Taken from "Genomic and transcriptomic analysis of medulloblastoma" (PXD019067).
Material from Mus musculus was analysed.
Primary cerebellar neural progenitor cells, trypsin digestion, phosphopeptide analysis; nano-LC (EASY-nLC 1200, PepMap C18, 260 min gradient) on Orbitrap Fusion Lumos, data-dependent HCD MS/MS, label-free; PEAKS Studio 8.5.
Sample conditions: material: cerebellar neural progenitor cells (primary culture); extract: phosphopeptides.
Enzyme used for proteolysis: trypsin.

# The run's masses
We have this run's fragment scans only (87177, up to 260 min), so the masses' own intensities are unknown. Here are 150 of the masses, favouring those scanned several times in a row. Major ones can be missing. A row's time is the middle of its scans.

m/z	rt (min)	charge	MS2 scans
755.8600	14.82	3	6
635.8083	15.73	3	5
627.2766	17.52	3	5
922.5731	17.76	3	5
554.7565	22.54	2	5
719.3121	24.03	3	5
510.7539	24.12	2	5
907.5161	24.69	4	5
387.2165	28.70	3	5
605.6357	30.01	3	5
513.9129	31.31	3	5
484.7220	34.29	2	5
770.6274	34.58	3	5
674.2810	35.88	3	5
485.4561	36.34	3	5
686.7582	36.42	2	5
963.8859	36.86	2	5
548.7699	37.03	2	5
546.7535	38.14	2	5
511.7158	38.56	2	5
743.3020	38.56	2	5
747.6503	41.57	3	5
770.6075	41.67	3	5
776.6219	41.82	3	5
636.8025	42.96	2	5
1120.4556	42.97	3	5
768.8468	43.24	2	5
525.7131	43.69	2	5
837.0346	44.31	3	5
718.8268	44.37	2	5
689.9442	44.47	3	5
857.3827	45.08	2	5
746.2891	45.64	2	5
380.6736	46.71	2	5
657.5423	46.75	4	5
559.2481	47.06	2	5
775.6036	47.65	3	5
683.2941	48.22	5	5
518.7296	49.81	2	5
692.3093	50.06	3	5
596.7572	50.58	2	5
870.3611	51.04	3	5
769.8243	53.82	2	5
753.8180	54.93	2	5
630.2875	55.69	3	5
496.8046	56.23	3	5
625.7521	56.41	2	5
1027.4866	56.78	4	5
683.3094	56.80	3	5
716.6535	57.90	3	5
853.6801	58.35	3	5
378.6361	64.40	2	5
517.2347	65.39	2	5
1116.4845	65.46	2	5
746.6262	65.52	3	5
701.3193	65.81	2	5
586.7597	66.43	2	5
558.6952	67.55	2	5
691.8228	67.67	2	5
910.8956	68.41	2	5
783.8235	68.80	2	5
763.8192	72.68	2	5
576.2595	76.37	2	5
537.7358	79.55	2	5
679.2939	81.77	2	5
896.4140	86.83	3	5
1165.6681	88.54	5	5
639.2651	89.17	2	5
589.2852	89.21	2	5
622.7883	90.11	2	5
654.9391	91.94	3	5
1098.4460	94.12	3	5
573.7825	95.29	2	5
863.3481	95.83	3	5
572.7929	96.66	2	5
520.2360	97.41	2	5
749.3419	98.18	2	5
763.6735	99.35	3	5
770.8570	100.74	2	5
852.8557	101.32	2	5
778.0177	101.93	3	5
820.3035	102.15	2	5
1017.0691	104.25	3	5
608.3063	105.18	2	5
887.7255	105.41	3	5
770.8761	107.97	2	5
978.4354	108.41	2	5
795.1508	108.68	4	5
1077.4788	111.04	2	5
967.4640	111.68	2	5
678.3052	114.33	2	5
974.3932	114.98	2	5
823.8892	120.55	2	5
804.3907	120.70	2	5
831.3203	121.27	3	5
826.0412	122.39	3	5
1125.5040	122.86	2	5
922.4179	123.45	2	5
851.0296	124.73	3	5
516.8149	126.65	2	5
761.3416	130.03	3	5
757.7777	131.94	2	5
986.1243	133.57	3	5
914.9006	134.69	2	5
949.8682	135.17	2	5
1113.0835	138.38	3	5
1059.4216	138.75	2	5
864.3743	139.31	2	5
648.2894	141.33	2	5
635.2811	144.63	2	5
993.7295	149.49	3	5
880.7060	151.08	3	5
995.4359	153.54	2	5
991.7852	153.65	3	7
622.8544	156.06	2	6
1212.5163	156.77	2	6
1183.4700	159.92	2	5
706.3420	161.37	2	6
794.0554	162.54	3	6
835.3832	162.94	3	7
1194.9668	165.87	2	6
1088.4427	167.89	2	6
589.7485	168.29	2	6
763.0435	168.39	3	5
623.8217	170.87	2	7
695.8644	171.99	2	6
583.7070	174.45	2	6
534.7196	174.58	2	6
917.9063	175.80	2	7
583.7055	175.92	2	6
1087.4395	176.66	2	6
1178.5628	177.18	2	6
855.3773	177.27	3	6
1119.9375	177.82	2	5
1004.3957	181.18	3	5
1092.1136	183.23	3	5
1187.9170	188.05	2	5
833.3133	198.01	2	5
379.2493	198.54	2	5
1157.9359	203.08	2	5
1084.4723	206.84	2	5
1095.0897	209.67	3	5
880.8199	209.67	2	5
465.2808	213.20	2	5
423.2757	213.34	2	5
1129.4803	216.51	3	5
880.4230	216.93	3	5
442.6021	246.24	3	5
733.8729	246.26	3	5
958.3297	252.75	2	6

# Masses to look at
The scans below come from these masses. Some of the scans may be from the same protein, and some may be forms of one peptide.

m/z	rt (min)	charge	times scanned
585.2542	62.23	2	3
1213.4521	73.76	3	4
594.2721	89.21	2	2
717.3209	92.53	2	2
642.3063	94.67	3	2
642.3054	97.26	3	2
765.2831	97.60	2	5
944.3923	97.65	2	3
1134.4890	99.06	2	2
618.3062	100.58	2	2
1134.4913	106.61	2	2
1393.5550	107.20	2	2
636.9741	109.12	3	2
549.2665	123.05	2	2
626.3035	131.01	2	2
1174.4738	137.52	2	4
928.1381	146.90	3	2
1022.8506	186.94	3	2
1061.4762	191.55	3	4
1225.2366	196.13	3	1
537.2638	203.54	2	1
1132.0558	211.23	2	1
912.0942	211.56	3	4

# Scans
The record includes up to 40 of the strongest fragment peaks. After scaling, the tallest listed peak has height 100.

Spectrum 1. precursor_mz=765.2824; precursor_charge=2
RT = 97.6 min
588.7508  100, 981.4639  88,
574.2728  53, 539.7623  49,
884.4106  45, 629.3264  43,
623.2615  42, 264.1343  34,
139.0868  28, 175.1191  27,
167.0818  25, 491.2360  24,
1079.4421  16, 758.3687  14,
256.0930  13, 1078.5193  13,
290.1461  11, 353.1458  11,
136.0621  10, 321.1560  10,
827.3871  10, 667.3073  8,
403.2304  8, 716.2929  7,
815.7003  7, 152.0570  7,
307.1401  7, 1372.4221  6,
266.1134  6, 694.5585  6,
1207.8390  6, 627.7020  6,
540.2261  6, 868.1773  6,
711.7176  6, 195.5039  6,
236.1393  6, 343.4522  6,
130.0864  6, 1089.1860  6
Peptide call: DAS[+79.9663]PPGS[+79.9663]EPEIDR
Estimated confidence: almost certain
Protein: Ott protein (Ott, Q62012)
Labelled peaks: y1 at 175.1191 | b3-H3PO4 at 256.0930 | y2 at 290.1461 | b4-H3PO4 at 353.1458 | y3 at 403.2304 | y9-H3PO4++ at 491.2360 | y10-H3PO4++ at 539.7623 | y9++ at 540.2261 | y10++ at 588.7508 | y11-H3PO4++ at 623.2615 | y5 at 629.3264 | parent-H3PO4++ at 716.2929 | y6 at 758.3687 | y7-H3PO4 at 827.3871 | y8-H3PO4 at 884.4106 | y9-H3PO4 at 981.4639 | y10-H3PO4 at 1078.5193 | y9 at 1079.4421

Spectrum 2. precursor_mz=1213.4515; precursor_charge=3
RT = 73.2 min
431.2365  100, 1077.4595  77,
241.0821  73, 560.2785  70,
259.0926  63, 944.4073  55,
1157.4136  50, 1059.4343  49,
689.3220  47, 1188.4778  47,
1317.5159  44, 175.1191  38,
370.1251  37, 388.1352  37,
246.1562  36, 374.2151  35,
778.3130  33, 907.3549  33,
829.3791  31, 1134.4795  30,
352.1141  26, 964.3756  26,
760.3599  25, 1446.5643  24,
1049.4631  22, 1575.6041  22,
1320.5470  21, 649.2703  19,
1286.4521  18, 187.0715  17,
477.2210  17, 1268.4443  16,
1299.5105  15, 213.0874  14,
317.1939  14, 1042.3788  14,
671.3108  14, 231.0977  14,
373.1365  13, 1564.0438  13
Peptide call: NPQHGDEEGLGGEEEEEEEEEEDDS[+79.9663]AEEGGAAR
Estimated confidence: almost certain
Protein: Lysine-specific demethylase 2A (Kdm2a, P59997)
Labelled peaks: y1 at 175.1191 | EG internal at 187.0715 | EE-CO internal at 231.0977 | EE-H2O internal at 241.0821 | y2 at 246.1562 | EE internal at 259.0926 | y3 at 317.1939 | EEE-H2O internal at 370.1251 | GGEE internal at 373.1365 | y4 at 374.2151 | EEE internal at 388.1352 | y5 at 431.2365 | b4 at 477.2210 | y6 at 560.2785 | b6 at 649.2703 | y7-H2O at 671.3108 | y7 at 689.3220 | y8 at 760.3599 | b7 at 778.3130 | y9-H3PO4 at 829.3791 | b8 at 907.3549 | y10-H3PO4 at 944.4073 | b9 at 964.3756 | y10 at 1042.3788 | a10 at 1049.4631 | b10 at 1077.4595 | b11 at 1134.4795 | y11 at 1157.4136 | y12-H3PO4 at 1188.4778 | y12-H2O at 1268.4443 | y12 at 1286.4521 | y13-H3PO4 at 1317.5159 | b13 at 1320.5470 | y14-H3PO4 at 1446.5643 | y15-H3PO4 at 1575.6041

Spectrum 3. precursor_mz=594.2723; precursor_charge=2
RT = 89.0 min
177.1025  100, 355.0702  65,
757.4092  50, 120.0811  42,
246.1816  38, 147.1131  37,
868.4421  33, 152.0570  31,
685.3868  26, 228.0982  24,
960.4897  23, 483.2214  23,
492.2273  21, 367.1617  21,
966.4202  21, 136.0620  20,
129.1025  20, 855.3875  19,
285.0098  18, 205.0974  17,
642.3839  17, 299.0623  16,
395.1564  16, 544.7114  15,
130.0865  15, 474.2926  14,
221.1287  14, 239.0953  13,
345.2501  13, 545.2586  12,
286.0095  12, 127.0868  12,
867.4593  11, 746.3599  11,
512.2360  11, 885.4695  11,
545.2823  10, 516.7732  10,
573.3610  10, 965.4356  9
Peptide call: GFQDS[+79.9663]VEVVK
Estimated confidence: almost certain
Protein: Keratinocyte-associated transmembrane protein 2 (Kct2, Q8K201) (or a close relative)
Labelled peaks: imm(F) at 120.0811 | y1-H2O at 129.1025 | y1-NH3 at 130.0865 | y1 at 147.1131 | a2 at 177.1025 | b2 at 205.0974 | y2 at 246.1816 | y3 at 345.2501 | y4 at 474.2926 | y8-H2O++ at 483.2214 | y8++ at 492.2273 | y9-H3PO4++ at 516.7732 | parent-H3PO4++ at 545.2823 | y5 at 573.3610 | y6-H3PO4 at 642.3839 | y7-H3PO4 at 757.4092 | y7 at 855.3875 | y8-H3PO4 at 885.4695 | y8-H2O at 965.4356 | y8-NH3 at 966.4202

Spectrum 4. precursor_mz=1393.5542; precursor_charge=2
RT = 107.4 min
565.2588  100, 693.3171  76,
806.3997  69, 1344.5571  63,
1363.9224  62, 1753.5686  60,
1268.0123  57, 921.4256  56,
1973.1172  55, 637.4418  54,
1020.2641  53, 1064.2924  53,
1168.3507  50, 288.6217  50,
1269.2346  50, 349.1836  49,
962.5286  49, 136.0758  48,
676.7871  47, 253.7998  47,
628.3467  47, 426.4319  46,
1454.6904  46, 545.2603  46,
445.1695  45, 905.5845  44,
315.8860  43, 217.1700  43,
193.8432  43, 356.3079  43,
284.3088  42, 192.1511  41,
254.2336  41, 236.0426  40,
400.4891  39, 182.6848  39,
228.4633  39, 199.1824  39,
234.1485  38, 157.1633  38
Peptide call: YLEAANSEEEY[+79.9663]NEENDIQSESSR
Estimated confidence: less likely
Could also be: YLEAANS[+79.9663]EEEYNEENDIQSESSR - less likely
Localization is not certain.
Protein: Ott protein (Ott, Q62012), if the peptide is right
Labelled peaks (top candidate): imm(Y) at 136.0758 | y3 at 349.1836 | y5 at 565.2588 | y6 at 693.3171 | y7 at 806.3997 | y8 at 921.4256 | parent-H3PO4++ at 1344.5571

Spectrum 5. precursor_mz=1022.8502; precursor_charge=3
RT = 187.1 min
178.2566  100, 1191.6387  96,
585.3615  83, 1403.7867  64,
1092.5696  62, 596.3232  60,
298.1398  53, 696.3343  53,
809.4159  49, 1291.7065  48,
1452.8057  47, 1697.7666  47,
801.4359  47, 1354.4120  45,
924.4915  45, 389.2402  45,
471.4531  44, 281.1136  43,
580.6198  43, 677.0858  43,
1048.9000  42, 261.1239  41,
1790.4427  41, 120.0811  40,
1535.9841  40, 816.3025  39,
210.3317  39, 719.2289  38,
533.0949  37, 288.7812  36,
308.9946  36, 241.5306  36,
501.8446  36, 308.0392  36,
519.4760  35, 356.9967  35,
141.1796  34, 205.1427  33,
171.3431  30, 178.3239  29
Peptide call: ASALSEHISPVVVIPAEVSS[+79.9663]PDSEPVLEK
Estimated confidence: about even
Could also be: ASALSEHISPVVVIPAEVS[+79.9663]SPDSEPVLEK - about even
Localization is not certain.
Protein: Huntingtin-interacting protein 1 (Hip1, Q8VD75)
Labelled peaks (top candidate): PAE internal at 298.1398 | y3 at 389.2402 | y5 at 585.3615 | b12++ at 596.3232 | b7 at 696.3343 | y7 at 801.4359 | b8 at 809.4159 | b11 at 1092.5696 | b12 at 1191.6387 | b14 at 1403.7867

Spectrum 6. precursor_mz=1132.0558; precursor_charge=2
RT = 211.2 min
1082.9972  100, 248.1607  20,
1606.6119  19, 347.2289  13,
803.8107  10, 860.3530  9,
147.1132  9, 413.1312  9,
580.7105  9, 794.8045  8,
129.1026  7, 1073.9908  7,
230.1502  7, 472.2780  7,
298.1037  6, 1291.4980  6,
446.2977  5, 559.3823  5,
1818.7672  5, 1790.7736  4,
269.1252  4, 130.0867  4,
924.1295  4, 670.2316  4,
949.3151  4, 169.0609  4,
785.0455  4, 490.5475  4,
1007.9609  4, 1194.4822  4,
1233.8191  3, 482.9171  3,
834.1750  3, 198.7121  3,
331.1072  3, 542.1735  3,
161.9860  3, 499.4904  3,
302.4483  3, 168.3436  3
Peptide call: KNLLELVEY[+79.9663]T[+79.9663]HM[+15.9949]LRVTK
Estimated confidence: about even
Protein: V-type proton ATPase 116 kDa subunit a 2 (Atp6v0a2, P15920), if the peptide is right
Labelled peaks: y1-H2O at 129.1026 | y1-NH3 at 130.0867 | y1 at 147.1132 | y2-H2O at 230.1502 | y2 at 248.1607 | y3 at 347.2289

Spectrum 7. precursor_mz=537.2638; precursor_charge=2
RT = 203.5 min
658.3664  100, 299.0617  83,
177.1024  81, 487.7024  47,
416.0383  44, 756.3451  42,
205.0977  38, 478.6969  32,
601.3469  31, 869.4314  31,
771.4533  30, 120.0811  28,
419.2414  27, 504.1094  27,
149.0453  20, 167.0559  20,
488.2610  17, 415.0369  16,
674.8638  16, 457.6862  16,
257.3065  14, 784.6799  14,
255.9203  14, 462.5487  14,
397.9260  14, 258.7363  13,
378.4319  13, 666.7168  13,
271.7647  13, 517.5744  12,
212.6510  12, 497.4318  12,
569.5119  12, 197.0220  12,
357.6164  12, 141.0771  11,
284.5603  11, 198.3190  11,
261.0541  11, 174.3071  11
Peptide call: GFLGLS[+79.9663]PFR
Estimated confidence: almost certain
Protein: HAUS augmin-like complex, subunit 6 (Haus6, Q6NV99)
Labelled peaks: imm(F) at 120.0811 | a2 at 177.1024 | b2 at 205.0977 | y3 at 419.2414 | y4-H3PO4 at 488.2610 | y5-H3PO4 at 601.3469 | y6-H3PO4 at 658.3664 | y6 at 756.3451 | y7-H3PO4 at 771.4533 | y7 at 869.4314

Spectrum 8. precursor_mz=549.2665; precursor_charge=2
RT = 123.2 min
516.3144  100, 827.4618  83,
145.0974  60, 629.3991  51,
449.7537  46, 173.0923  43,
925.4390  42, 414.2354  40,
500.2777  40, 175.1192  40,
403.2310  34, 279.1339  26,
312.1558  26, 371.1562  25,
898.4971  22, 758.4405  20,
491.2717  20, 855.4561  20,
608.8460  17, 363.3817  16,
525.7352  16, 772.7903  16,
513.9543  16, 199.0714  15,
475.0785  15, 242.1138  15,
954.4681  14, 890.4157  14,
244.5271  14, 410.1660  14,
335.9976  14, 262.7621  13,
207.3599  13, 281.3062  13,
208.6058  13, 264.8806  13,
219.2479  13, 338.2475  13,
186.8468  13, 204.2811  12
Peptide call: TAS[+79.9663]ELLLDR
Estimated confidence: almost certain
Protein: Piezo-type mechanosensitive ion channel component 1 (Piezo1, E2JF22)
Labelled peaks: a2 at 145.0974 | b2 at 173.0923 | y1 at 175.1192 | b3-H3PO4 at 242.1138 | b4-H3PO4 at 371.1562 | y3 at 403.2310 | y7-H3PO4++ at 414.2354 | y8-H3PO4++ at 449.7537 | parent-H3PO4++ at 500.2777 | y4 at 516.3144 | y5 at 629.3991 | y6 at 758.4405 | y7-H3PO4 at 827.4618 | y8-H3PO4 at 898.4971 | y7 at 925.4390

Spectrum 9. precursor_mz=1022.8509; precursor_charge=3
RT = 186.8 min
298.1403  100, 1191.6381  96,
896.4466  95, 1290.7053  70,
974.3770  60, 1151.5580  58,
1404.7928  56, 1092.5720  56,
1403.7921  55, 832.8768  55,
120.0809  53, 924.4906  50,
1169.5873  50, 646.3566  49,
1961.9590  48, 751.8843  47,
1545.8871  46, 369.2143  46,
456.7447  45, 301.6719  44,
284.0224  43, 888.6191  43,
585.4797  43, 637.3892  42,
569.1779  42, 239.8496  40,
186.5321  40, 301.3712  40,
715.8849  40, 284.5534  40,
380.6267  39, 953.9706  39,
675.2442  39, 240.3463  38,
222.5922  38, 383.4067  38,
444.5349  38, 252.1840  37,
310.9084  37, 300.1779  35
Peptide call: ASALSEHISPVVVIPAEVSS[+79.9663]PDSEPVLEK
Estimated confidence: about even
Could also be: ASALSEHISPVVVIPAEVS[+79.9663]SPDSEPVLEK - less likely; ASALSEHISPVVVIPAEVSSPDS[+79.9663]EPVLEK - less likely
Localization is not certain.
Protein: Huntingtin-interacting protein 1 (Hip1, Q8VD75), if the peptide is right
Labelled peaks (top candidate): PAE internal at 298.1403 | b9 at 896.4466 | b11 at 1092.5720 | b12 at 1191.6381 | b13 at 1290.7053 | b14 at 1403.7921 | b14 isotope at 1404.7928

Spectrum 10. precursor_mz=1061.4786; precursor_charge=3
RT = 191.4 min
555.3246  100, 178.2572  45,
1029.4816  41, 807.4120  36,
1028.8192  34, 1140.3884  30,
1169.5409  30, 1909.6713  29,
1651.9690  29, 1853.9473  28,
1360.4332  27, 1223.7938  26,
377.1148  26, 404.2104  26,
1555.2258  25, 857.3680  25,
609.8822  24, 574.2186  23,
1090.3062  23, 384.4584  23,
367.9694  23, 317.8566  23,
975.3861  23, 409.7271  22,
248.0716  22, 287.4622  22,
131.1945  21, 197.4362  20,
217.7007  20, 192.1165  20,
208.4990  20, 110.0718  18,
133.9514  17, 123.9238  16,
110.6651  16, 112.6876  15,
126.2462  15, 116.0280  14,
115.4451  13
Peptide call: SC[+57.0215]EEPLT[+79.9663]PPPHS[+79.9663]PTSMLQLIHDPVSPR
Estimated confidence: less likely
Could also be: SC[+57.0215]EEPLTPPPHS[+79.9663]PTS[+79.9663]MLQLIHDPVSPR - less likely; SC[+57.0215]EEPLT[+79.9663]PPPHSPTS[+79.9663]MLQLIHDPVSPR - less likely; SC[+57.0215]EEPLTPPPHS[+79.9663]PT[+79.9663]SMLQLIHDPVSPR - less likely
Localization is not certain.
Protein: Lysine-specific demethylase 2A (Kdm2a, P59997), if the peptide is right
Labelled peaks (top candidate): imm(H) at 110.0718 | b2 at 248.0716 | b3 at 377.1148 | y7++ at 404.2104 | y5 at 555.3246 | y7 at 807.4120 | parent-H3PO4+++ at 1028.8192

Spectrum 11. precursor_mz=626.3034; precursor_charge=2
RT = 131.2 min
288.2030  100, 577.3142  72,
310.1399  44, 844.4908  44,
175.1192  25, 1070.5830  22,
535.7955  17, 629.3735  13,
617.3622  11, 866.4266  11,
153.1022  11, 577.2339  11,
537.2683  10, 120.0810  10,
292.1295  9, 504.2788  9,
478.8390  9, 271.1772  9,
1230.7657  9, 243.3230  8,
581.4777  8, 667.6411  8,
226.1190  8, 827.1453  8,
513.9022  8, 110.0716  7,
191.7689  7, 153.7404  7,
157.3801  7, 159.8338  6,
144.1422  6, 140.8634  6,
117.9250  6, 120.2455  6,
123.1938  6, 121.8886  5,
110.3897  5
Peptide call: T[+79.9663]PENLITDIR
Estimated confidence: almost certain
Protein: HAUS augmin-like complex, subunit 6 (Haus6, Q6NV99)
Labelled peaks: y1 at 175.1192 | y2-NH3 at 271.1772 | y2 at 288.2030 | b3-H3PO4 at 310.1399 | y4 at 504.2788 | y9++ at 535.7955 | b5-H3PO4 at 537.2683 | parent-H3PO4++ at 577.3142 | y5 at 617.3622 | y7 at 844.4908 | b8-H3PO4 at 866.4266 | y9 at 1070.5830

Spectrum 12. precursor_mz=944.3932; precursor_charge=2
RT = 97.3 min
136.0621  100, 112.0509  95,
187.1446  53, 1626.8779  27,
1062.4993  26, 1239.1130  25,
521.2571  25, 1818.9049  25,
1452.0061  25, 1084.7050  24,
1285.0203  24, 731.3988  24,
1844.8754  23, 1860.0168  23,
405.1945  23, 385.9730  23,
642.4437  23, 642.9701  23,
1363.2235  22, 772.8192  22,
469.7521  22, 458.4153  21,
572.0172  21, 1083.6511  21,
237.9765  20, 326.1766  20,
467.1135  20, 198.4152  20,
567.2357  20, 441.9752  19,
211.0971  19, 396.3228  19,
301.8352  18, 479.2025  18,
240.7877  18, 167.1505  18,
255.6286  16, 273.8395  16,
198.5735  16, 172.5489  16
Peptide call: TIADS[+79.9663]EEEDSPLSDTAK
Estimated confidence: less likely
Could also be: T[+79.9663]IADSEEEDSPLSDTAK - less likely; TIADSEEEDS[+79.9663]PLSDTAK - less likely
Localization is not certain.
Protein: HAUS augmin-like complex, subunit 6 (Haus6, Q6NV99), if the peptide is right
Labelled peaks (top candidate): a2 at 187.1446 | y5 at 521.2571 | y7 at 731.3988 | y10 at 1062.4993

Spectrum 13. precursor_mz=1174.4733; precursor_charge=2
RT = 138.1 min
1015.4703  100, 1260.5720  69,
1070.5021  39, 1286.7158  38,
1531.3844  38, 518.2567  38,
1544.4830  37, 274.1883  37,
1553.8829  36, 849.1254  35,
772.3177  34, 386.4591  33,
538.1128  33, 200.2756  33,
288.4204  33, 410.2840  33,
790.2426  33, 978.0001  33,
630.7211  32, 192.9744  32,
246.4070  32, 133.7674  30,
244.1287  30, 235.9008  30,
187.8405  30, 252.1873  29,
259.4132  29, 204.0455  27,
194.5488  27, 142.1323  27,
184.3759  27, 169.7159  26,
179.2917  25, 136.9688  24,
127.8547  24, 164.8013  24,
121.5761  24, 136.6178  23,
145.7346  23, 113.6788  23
Peptide call: S[+79.9663]LSNS[+79.9663]NPDISGTPTSPDDEVR
Estimated confidence: about even
Could also be: S[+79.9663]LS[+79.9663]NSNPDISGTPTSPDDEVR - less likely; SLS[+79.9663]NS[+79.9663]NPDISGTPTSPDDEVR - less likely
Localization is not certain.
Protein: Dedicator of cytokinesis protein 7 (Dock7, Q8R1A4), if the peptide is right
Labelled peaks (top candidate): y2 at 274.1883 | y4 at 518.2567 | y9 at 1015.4703 | y12 at 1260.5720

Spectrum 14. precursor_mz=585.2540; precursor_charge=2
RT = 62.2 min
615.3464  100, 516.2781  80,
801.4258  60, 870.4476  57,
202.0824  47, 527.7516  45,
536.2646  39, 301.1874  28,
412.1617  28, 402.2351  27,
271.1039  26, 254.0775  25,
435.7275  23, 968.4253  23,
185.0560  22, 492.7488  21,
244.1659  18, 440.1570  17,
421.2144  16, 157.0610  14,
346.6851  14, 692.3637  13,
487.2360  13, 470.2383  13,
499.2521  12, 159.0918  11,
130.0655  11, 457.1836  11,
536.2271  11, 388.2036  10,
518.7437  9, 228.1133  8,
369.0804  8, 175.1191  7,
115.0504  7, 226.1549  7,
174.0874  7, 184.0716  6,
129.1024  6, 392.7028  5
Peptide call: SNS[+79.9663]WVNTGPK
Estimated confidence: almost certain
Protein: Dedicator of cytokinesis protein 7 (Dock7, Q8R1A4)
Labelled peaks: y1-H2O at 129.1024 | imm(W) at 159.0918 | a2 at 174.0874 | b2-H2O at 184.0716 | b2-NH3 at 185.0560 | b2 at 202.0824 | y2-H2O at 226.1549 | y2 at 244.1659 | b3-H3PO4 at 271.1039 | y3 at 301.1874 | b3 at 369.0804 | y7-NH3++ at 392.7028 | y4 at 402.2351 | y8-H3PO4++ at 435.7275 | b4-H3PO4 at 457.1836 | y9-H3PO4++ at 492.7488 | y5-NH3 at 499.2521 | y5 at 516.2781 | parent-H3PO4++ at 536.2646 | y6 at 615.3464 | y7 at 801.4258 | y8-H3PO4 at 870.4476 | y8 at 968.4253

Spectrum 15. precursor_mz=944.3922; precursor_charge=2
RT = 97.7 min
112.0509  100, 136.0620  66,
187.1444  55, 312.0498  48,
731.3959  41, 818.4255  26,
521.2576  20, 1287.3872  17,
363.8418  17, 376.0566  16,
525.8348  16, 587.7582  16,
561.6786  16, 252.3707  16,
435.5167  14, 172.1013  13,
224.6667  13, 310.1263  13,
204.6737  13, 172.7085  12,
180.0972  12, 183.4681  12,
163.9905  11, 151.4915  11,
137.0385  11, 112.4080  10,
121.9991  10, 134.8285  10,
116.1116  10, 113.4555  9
Peptide call: T[+79.9663]IADSEEEDSPLSDTAK
Estimated confidence: less likely
Could also be: TIADS[+79.9663]EEEDSPLSDTAK - less likely; TIADSEEEDS[+79.9663]PLSDTAK - less likely
Localization is not certain.
Protein: HAUS augmin-like complex, subunit 6 (Haus6, Q6NV99), if the peptide is right
Labelled peaks (top candidate): y5 at 521.2576 | y11-NH3++ at 587.7582 | y7 at 731.3959 | y8 at 818.4255

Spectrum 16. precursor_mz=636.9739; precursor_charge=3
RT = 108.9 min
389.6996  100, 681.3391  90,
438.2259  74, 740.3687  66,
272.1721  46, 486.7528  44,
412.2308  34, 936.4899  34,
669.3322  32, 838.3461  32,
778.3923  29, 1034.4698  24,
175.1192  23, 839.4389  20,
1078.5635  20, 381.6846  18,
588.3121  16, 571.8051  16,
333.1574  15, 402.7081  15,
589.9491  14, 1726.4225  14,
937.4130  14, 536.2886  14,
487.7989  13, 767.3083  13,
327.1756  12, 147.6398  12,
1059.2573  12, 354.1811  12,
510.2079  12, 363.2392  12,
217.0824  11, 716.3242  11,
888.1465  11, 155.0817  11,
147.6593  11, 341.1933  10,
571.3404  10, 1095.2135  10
Peptide call: LLDHMAPPPVAEQAS[+79.9663]PR
Estimated confidence: almost certain
Protein: Protein sprouty homolog 4 (Spry4, Q9WTP2)
Labelled peaks: y1 at 175.1192 | y2 at 272.1721 | y3-H3PO4 at 341.1933 | b7++ at 389.6996 | y4-H3PO4 at 412.2308 | b8++ at 438.2259 | b9++ at 486.7528 | y4 at 510.2079 | b10++ at 536.2886 | b11++ at 571.8051 | y6-H3PO4 at 669.3322 | b6 at 681.3391 | y7-H3PO4 at 740.3687 | y6 at 767.3083 | b7 at 778.3923 | y7 at 838.3461 | y8-H3PO4 at 839.4389 | y9-H3PO4 at 936.4899 | y8 at 937.4130 | y9 at 1034.4698

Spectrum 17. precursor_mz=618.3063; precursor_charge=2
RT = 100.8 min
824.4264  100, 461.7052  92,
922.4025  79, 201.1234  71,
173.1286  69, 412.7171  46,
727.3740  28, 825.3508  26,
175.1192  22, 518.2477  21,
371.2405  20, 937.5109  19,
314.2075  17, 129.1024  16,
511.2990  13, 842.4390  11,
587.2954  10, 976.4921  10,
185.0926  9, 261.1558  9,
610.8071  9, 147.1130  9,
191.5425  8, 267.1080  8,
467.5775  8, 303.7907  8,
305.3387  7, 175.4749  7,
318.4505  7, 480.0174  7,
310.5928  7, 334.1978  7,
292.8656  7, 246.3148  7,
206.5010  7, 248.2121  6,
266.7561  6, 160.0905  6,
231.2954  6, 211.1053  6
Peptide call: SILPSEAS[+79.9663]PVR
Estimated confidence: almost certain
Protein: Putative Polycomb group protein ASXL2 (Asxl2, Q8BZ32)
Labelled peaks: a2 at 173.1286 | y1 at 175.1192 | PS internal at 185.0926 | b2 at 201.1234 | b3 at 314.2075 | y3 at 371.2405 | y8-H3PO4++ at 412.7171 | y8++ at 461.7052 | y5-H3PO4 at 511.2990 | y9++ at 518.2477 | y7-H3PO4 at 727.3740 | y8-H3PO4 at 824.4264 | y7 at 825.3508 | y8 at 922.4025 | y9-H3PO4 at 937.5109

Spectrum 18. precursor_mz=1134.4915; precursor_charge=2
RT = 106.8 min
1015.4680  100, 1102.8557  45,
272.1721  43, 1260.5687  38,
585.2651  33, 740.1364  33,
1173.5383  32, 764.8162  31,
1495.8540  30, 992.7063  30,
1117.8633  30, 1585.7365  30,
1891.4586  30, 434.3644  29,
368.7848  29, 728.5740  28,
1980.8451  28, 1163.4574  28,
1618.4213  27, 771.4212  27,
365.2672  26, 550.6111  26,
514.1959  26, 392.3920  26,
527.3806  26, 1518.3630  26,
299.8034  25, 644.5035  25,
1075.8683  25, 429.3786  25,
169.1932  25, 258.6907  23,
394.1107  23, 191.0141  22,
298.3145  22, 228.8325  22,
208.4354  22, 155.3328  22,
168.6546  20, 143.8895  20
Peptide call: S[+79.9663]LSNSNPDISGTPTSPDDEVR
Estimated confidence: about even
Could also be: SLSNS[+79.9663]NPDISGTPTSPDDEVR - less likely; SLS[+79.9663]NSNPDISGTPTSPDDEVR - less likely
Localization is not certain.
Protein: Dedicator of cytokinesis protein 7 (Dock7, Q8R1A4), if the peptide is right
Labelled peaks (top candidate): b6-H3PO4 at 585.2651 | y9 at 1015.4680 | y11 at 1173.5383 | y12 at 1260.5687 | y15 at 1585.7365

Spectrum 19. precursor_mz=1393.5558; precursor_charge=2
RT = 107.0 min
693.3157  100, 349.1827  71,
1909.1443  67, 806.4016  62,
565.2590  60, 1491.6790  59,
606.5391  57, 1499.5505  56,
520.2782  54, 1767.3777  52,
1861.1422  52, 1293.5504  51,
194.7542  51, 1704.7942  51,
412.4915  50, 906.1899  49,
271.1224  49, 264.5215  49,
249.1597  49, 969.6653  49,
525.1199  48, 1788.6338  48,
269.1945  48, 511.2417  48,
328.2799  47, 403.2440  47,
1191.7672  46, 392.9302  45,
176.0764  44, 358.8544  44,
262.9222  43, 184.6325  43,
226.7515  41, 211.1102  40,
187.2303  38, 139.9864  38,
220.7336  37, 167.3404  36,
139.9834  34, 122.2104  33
Peptide call: YLEAANS[+79.9663]EEEYNEENDIQSESSR
Estimated confidence: about even
Could also be: YLEAANSEEEY[+79.9663]NEENDIQSESSR - less likely
Localization is not certain.
Protein: Ott protein (Ott, Q62012), if the peptide is right
Labelled peaks (top candidate): a2 at 249.1597 | y3 at 349.1827 | y5 at 565.2590 | y6 at 693.3157 | y7 at 806.4016 | y11 at 1293.5504

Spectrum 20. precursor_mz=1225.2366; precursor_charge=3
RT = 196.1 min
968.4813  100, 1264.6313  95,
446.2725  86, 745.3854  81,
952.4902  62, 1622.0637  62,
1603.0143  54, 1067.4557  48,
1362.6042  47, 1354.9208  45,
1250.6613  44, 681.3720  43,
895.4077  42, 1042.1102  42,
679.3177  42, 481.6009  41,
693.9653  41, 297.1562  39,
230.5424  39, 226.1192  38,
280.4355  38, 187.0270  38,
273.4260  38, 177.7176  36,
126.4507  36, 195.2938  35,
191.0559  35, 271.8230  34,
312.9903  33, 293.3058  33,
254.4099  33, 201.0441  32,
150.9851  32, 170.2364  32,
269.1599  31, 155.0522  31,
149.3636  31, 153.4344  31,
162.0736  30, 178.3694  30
Peptide call: WAPVGAVAEAGPGAATFSEAAAAEEPGAAPGS[+79.9663]PSDATVR
Estimated confidence: about even
Protein: RUN domain-containing protein 1 (Rundc1, Q0VDN7), if the peptide is right
Labelled peaks: AGP internal at 226.1192 | PGAA internal at 297.1562 | y4 at 446.2725 | b7 at 681.3720 | y7 at 745.3854 | b10 at 952.4902 | y10-H3PO4 at 968.4813 | y14-H3PO4 at 1264.6313 | y14 at 1362.6042

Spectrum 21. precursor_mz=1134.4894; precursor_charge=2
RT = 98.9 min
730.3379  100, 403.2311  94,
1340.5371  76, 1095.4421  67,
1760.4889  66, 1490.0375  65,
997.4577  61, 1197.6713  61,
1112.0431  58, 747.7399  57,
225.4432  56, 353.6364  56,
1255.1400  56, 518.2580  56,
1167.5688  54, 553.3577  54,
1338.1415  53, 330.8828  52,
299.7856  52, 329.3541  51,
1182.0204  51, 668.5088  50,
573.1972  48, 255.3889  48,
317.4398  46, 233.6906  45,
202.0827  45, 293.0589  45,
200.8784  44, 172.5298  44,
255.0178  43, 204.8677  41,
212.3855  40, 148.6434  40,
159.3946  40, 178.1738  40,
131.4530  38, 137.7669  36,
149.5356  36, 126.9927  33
Peptide call: SLSNSNPDISGTPTS[+79.9663]PDDEVR
Estimated confidence: highly likely
Could also be: SLSNSNPDISGTPT[+79.9663]SPDDEVR - less likely
Localization is not certain.
Protein: Dedicator of cytokinesis protein 7 (Dock7, Q8R1A4)
Labelled peaks (top candidate): y3 at 403.2311 | y4 at 518.2580 | y6 at 730.3379 | b10-H2O at 997.4577 | y9 at 1095.4421 | y12 at 1340.5371

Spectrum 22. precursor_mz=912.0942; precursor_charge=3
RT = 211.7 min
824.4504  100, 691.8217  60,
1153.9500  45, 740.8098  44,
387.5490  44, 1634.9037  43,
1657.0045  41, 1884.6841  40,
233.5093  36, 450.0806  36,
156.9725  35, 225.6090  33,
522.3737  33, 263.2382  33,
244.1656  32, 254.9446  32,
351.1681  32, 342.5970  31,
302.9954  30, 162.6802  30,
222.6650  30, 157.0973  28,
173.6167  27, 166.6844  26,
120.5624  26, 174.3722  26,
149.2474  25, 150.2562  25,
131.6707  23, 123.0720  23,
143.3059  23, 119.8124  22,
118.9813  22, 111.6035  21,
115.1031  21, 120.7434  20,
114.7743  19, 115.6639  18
Peptide call: ADTTTPTPTAILAPGS[+79.9663]PAS[+79.9663]PPGSLEPK
Estimated confidence: about even
Protein: Bromodomain-containing protein 2 (Brd2, Q7JJ13), if the peptide is right
Labelled peaks: y2 at 244.1656 | y14-H3PO4++ at 691.8217 | y14++ at 740.8098 | y8 at 824.4504

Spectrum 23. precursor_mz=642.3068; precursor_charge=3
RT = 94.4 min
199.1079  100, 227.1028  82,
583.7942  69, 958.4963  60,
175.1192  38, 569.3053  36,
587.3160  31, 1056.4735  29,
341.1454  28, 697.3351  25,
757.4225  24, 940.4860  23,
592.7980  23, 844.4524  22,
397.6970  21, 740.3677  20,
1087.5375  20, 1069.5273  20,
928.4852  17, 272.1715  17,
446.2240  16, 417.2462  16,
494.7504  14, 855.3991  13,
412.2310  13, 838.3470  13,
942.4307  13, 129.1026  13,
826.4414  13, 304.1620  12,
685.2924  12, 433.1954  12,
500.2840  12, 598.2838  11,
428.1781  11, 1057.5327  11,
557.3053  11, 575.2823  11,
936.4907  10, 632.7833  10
Compared with scan 16, the neutral mass is about 16.00 Da heavier. Recurring here: scan 16's y1, y2 and y7. Shifted by that mass, divided by the ion's charge: that scan's b6 to 697.3351, b7++ to 397.6970, b8++ to 446.2240, b9++ to 494.7504.
Peptide call: LLDHM[+15.9949]APPPVAEQAS[+79.9663]PR
Estimated confidence: almost certain
Protein: Protein sprouty homolog 4 (Spry4, Q9WTP2)
Labelled peaks: y1 at 175.1192 | y2 at 272.1715 | b7++ at 397.6970 | y4-H3PO4 at 412.2310 | b8++ at 446.2240 | b9++ at 494.7504 | b6 at 697.3351 | y7-H3PO4 at 740.3677 | y7 at 838.3470 | y9-H3PO4 at 936.4907

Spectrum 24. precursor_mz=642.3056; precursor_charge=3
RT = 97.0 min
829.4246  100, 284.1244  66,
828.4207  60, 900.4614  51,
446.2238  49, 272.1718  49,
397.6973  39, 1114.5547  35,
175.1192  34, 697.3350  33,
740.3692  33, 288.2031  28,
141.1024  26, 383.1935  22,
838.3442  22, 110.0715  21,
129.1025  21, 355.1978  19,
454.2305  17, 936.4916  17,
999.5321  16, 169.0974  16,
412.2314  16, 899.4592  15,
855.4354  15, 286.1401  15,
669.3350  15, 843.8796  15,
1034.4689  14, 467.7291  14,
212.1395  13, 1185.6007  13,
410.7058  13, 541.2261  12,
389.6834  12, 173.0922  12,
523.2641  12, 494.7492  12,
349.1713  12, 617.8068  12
Same precursor as scan 23, but 3 min later. The peaks in common include that scan's b6, b7++, b8++, b9++, y1, y2 and y7.
Peptide call: LLDHM[+15.9949]APPPVAEQAS[+79.9663]PR
Estimated confidence: almost certain
Protein: Protein sprouty homolog 4 (Spry4, Q9WTP2)
Labelled peaks: imm(H) at 110.0715 | y1 at 175.1192 | y2 at 272.1718 | b6++ at 349.1713 | b7++ at 397.6973 | y4-H3PO4 at 412.2314 | b8++ at 446.2238 | b9++ at 494.7492 | y6-H3PO4 at 669.3350 | b6 at 697.3350 | y7-H3PO4 at 740.3692 | y7 at 838.3442 | y9-H3PO4 at 936.4916 | y9 at 1034.4689

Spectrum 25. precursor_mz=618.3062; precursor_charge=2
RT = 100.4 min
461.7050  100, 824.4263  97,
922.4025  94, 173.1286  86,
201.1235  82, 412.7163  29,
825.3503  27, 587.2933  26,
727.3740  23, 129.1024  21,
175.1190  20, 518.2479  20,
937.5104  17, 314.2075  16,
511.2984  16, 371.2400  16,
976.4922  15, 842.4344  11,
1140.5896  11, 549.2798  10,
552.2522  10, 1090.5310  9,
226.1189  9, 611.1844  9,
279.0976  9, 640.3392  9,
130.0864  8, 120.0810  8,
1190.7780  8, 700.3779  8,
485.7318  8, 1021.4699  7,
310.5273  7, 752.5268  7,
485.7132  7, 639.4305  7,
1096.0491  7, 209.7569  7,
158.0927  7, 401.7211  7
Same precursor as scan 17 and at about the same time. Recurring here: that scan's b2, b3, y1, y3, y7, y8, y8++ and y9++.
Peptide call: SILPSEAS[+79.9663]PVR
Estimated confidence: almost certain
Protein: Putative Polycomb group protein ASXL2 (Asxl2, Q8BZ32)
Labelled peaks: y1-NH3 at 158.0927 | a2 at 173.1286 | y1 at 175.1190 | b2 at 201.1235 | b3 at 314.2075 | y3 at 371.2400 | y8-H3PO4++ at 412.7163 | y8++ at 461.7050 | y5-H3PO4 at 511.2984 | y9++ at 518.2479 | y6-H3PO4 at 640.3392 | y7-H3PO4 at 727.3740 | y8-H3PO4 at 824.4263 | y7 at 825.3503 | y8 at 922.4025 | y9-H3PO4 at 937.5104
Likely interfering peptide: RAPFDLFENK [z=2] - b5 at 587.2933 | b6 at 700.3779 | b8 at 976.4922 | b9 at 1090.5310

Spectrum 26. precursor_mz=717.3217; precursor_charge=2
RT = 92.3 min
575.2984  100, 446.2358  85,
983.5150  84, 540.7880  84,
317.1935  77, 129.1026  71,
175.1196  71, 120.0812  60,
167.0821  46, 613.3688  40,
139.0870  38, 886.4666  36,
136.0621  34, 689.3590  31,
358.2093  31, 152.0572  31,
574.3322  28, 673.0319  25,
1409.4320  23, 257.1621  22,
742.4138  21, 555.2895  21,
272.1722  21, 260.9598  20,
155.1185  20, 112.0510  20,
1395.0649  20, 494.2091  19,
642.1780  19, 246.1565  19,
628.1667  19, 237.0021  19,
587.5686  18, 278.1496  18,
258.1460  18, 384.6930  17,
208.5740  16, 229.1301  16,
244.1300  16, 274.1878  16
Peptide call: DAS[+79.9663]PPGSEPEIVR
Estimated confidence: almost certain
Protein: a variant or close relative of Ott protein (Ott, Q62012)
Labelled peaks: y1 at 175.1196 | y2-NH3 at 257.1621 | y2 at 274.1878 | y10++ at 540.7880 | y11-H3PO4++ at 575.2984 | y5 at 613.3688 | y6 at 742.4138 | y8 at 886.4666 | y9 at 983.5150

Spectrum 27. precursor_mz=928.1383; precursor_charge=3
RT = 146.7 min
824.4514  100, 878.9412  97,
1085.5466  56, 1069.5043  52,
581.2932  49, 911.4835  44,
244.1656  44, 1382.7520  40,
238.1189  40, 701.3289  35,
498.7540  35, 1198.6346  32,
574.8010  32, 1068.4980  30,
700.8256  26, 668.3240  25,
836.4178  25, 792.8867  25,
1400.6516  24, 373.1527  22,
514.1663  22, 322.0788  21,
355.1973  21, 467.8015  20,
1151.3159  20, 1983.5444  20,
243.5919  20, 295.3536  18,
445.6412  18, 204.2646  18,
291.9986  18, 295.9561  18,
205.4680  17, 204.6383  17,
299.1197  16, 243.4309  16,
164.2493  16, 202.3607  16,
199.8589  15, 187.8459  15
Peptide call: KADTTTPTPTAILAPGS[+79.9663]PASPPGSLEPK
Estimated confidence: highly likely
Protein: Bromodomain-containing protein 2 (Brd2, Q7JJ13)
Labelled peaks: y2 at 244.1656 | PGS[+79.9663] internal at 322.0788 | y3-H2O at 355.1973 | b10-H2O++ at 498.7540 | y12-H3PO4++ at 574.8010 | PPGSLE internal at 581.2932 | y14++ at 700.8256 | y14++ isotope at 701.3289 | y16++ at 792.8867 | y8 at 824.4514 | y9 at 911.4835 | b11 at 1085.5466 | b12 at 1198.6346 | b14 at 1382.7520 | y14 at 1400.6516

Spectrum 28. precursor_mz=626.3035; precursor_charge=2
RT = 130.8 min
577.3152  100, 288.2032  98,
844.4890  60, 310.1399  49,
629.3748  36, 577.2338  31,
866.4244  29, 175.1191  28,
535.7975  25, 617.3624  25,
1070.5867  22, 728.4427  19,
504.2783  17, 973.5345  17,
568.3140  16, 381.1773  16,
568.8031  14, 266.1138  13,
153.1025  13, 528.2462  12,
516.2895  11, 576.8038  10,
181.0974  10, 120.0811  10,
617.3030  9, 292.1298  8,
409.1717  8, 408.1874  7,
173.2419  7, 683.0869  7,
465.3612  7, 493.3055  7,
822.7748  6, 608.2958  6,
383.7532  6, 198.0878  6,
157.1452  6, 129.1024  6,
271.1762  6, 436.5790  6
Same precursor as scan 11 and at about the same time. Recurring here: that scan's y1, y2, y4, y5, y7, y9 and y9++.
Peptide call: T[+79.9663]PENLITDIR
Estimated confidence: almost certain
Protein: HAUS augmin-like complex, subunit 6 (Haus6, Q6NV99)
Labelled peaks: y1 at 175.1191 | b2-H3PO4 at 181.0974 | y2-NH3 at 271.1762 | y2 at 288.2032 | b3-H3PO4 at 310.1399 | y4 at 504.2783 | y9++ at 535.7975 | parent-H3PO4++ at 577.3152 | parent-H2O++ at 617.3030 | y5 at 617.3624 | y7 at 844.4890 | b8-H3PO4 at 866.4244 | y8 at 973.5345 | y9 at 1070.5867

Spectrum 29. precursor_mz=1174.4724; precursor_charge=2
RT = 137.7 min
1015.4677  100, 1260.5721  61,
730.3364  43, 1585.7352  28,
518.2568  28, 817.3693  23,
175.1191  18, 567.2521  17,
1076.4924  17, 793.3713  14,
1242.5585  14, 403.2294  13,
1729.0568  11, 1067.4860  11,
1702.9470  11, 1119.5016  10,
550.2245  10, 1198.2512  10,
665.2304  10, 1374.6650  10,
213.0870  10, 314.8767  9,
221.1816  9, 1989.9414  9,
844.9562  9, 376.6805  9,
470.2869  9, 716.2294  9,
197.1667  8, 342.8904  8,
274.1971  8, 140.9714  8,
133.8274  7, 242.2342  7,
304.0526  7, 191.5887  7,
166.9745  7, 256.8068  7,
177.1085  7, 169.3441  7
Peptide call: S[+79.9663]LSNS[+79.9663]NPDISGTPTSPDDEVR
Estimated confidence: less likely
Could also be: SLS[+79.9663]NS[+79.9663]NPDISGTPTSPDDEVR - less likely; S[+79.9663]LS[+79.9663]NSNPDISGTPTSPDDEVR - less likely
Localization is not certain.
Protein: Dedicator of cytokinesis protein 7 (Dock7, Q8R1A4)
Labelled peaks (top candidate): y1 at 175.1191 | PD internal at 213.0870 | y3 at 403.2294 | y4 at 518.2568 | b6-H3PO4 at 665.2304 | y6 at 730.3364 | y15++ at 793.3713 | y7 at 817.3693 | y9 at 1015.4677 | y12-H2O at 1242.5585 | y12 at 1260.5721 | y15 at 1585.7352

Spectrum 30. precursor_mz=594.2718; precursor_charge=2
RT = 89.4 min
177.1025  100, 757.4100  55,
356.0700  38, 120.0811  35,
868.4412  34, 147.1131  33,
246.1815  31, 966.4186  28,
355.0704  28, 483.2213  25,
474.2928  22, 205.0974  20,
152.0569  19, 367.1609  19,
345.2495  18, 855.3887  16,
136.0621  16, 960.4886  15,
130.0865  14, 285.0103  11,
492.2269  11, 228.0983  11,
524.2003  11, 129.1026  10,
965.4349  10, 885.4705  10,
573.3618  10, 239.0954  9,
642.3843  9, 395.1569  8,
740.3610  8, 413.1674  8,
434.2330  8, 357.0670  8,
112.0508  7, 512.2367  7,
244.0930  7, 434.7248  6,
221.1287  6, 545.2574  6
Same precursor as scan 3 and at about the same time. Shared peaks include that scan's b2, y1, y2, y3, y4, y5, y7 and y8++.
Peptide call: GFQDS[+79.9663]VEVVK
Estimated confidence: almost certain
Protein: Keratinocyte-associated transmembrane protein 2 (Kct2, Q8K201) (or a close relative)
Labelled peaks: imm(F) at 120.0811 | y1-H2O at 129.1026 | y1-NH3 at 130.0865 | y1 at 147.1131 | a2 at 177.1025 | b2 at 205.0974 | QD internal at 244.0930 | y2 at 246.1815 | y3 at 345.2495 | y4 at 474.2928 | y8-H2O++ at 483.2213 | y8++ at 492.2269 | y5 at 573.3618 | y6-H3PO4 at 642.3843 | y6 at 740.3610 | y7-H3PO4 at 757.4100 | y7 at 855.3887 | y8-H3PO4 at 885.4705 | y8-H2O at 965.4349 | y8-NH3 at 966.4186

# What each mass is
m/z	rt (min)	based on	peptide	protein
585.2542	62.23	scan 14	SNS[+79.9663]WVNTGPK	Dock7
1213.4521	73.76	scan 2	NPQHGDEEGLGGEEEEEEEEEEDDS[+79.9663]AEEGGAAR	Kdm2a
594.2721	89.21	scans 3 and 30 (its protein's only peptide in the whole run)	GFQDS[+79.9663]VEVVK	Kct2 (or a close relative) (rests on one peptide)
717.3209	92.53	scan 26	DAS[+79.9663]PPGSEPEIVR	a variant or close relative of Ott
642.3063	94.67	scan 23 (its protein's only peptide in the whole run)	LLDHM[+15.9949]APPPVAEQAS[+79.9663]PR	Spry4 (rests on one peptide)
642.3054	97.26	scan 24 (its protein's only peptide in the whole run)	LLDHM[+15.9949]APPPVAEQAS[+79.9663]PR	Spry4 (rests on one peptide)
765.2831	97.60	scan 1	DAS[+79.9663]PPGS[+79.9663]EPEIDR	Ott
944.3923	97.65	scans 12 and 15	T[+79.9663]IADSEEEDSPLSDTAK (only a guess)	Haus6, if the peptide is right
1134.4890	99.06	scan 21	SLSNSNPDISGTPTS[+79.9663]PDDEVR (site uncertain)	Dock7
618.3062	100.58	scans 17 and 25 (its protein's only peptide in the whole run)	SILPSEAS[+79.9663]PVR	Asxl2 (rests on one peptide)
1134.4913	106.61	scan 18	S[+79.9663]LSNSNPDISGTPTSPDDEVR (only a guess)	Dock7, if the peptide is right
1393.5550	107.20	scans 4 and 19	YLEAANS[+79.9663]EEEYNEENDIQSESSR (only a guess)	Ott, if the peptide is right
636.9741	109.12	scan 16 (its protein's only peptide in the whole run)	LLDHMAPPPVAEQAS[+79.9663]PR	Spry4 (rests on one peptide)
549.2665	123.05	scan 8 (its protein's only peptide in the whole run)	TAS[+79.9663]ELLLDR	Piezo1 (rests on one peptide)
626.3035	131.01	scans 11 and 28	T[+79.9663]PENLITDIR	Haus6
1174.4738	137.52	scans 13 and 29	S[+79.9663]LSNS[+79.9663]NPDISGTPTSPDDEVR (only a guess)	Dock7, if the peptide is right
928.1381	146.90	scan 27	KADTTTPTPTAILAPGS[+79.9663]PASPPGSLEPK	Brd2
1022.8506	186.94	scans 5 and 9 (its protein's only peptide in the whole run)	ASALSEHISPVVVIPAEVSS[+79.9663]PDSEPVLEK (site uncertain)	Hip1 (rests on one peptide)
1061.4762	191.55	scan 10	SC[+57.0215]EEPLT[+79.9663]PPPHS[+79.9663]PTSMLQLIHDPVSPR (only a guess)	Kdm2a, if the peptide is right
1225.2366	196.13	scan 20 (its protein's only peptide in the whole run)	WAPVGAVAEAGPGAATFSEAAAAEEPGAAPGS[+79.9663]PSDATVR (uncertain)	Rundc1, if the peptide is right (rests on one peptide)
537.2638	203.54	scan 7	GFLGLS[+79.9663]PFR	Haus6
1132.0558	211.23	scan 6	KNLLELVEY[+79.9663]T[+79.9663]HM[+15.9949]LRVTK (only a guess)	Atp6v0a2, if the peptide is right
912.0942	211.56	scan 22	ADTTTPTPTAILAPGS[+79.9663]PAS[+79.9663]PPGSLEPK (uncertain)	Brd2, if the peptide is right

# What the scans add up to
- Scans 1 and 26: 2 peptides of Ott protein (Ott, Q62012) or of its close relatives. Scans 4 and 19 may belong here too.
- Scans 7, 11 and 28: 2 peptides of HAUS augmin-like complex, subunit 6 (Haus6, Q6NV99). These scans cover residues 381-389 and 582-591 of its 933 residues. Scans 12 and 15 may belong here too.
- Scans 14, 21 and 29: 2 peptides of Dedicator of cytokinesis protein 7 (Dock7, Q8R1A4). These scans cover residues 896-916 and 927-936 of its 2130 residues. Scans 13 and 18 may belong here too.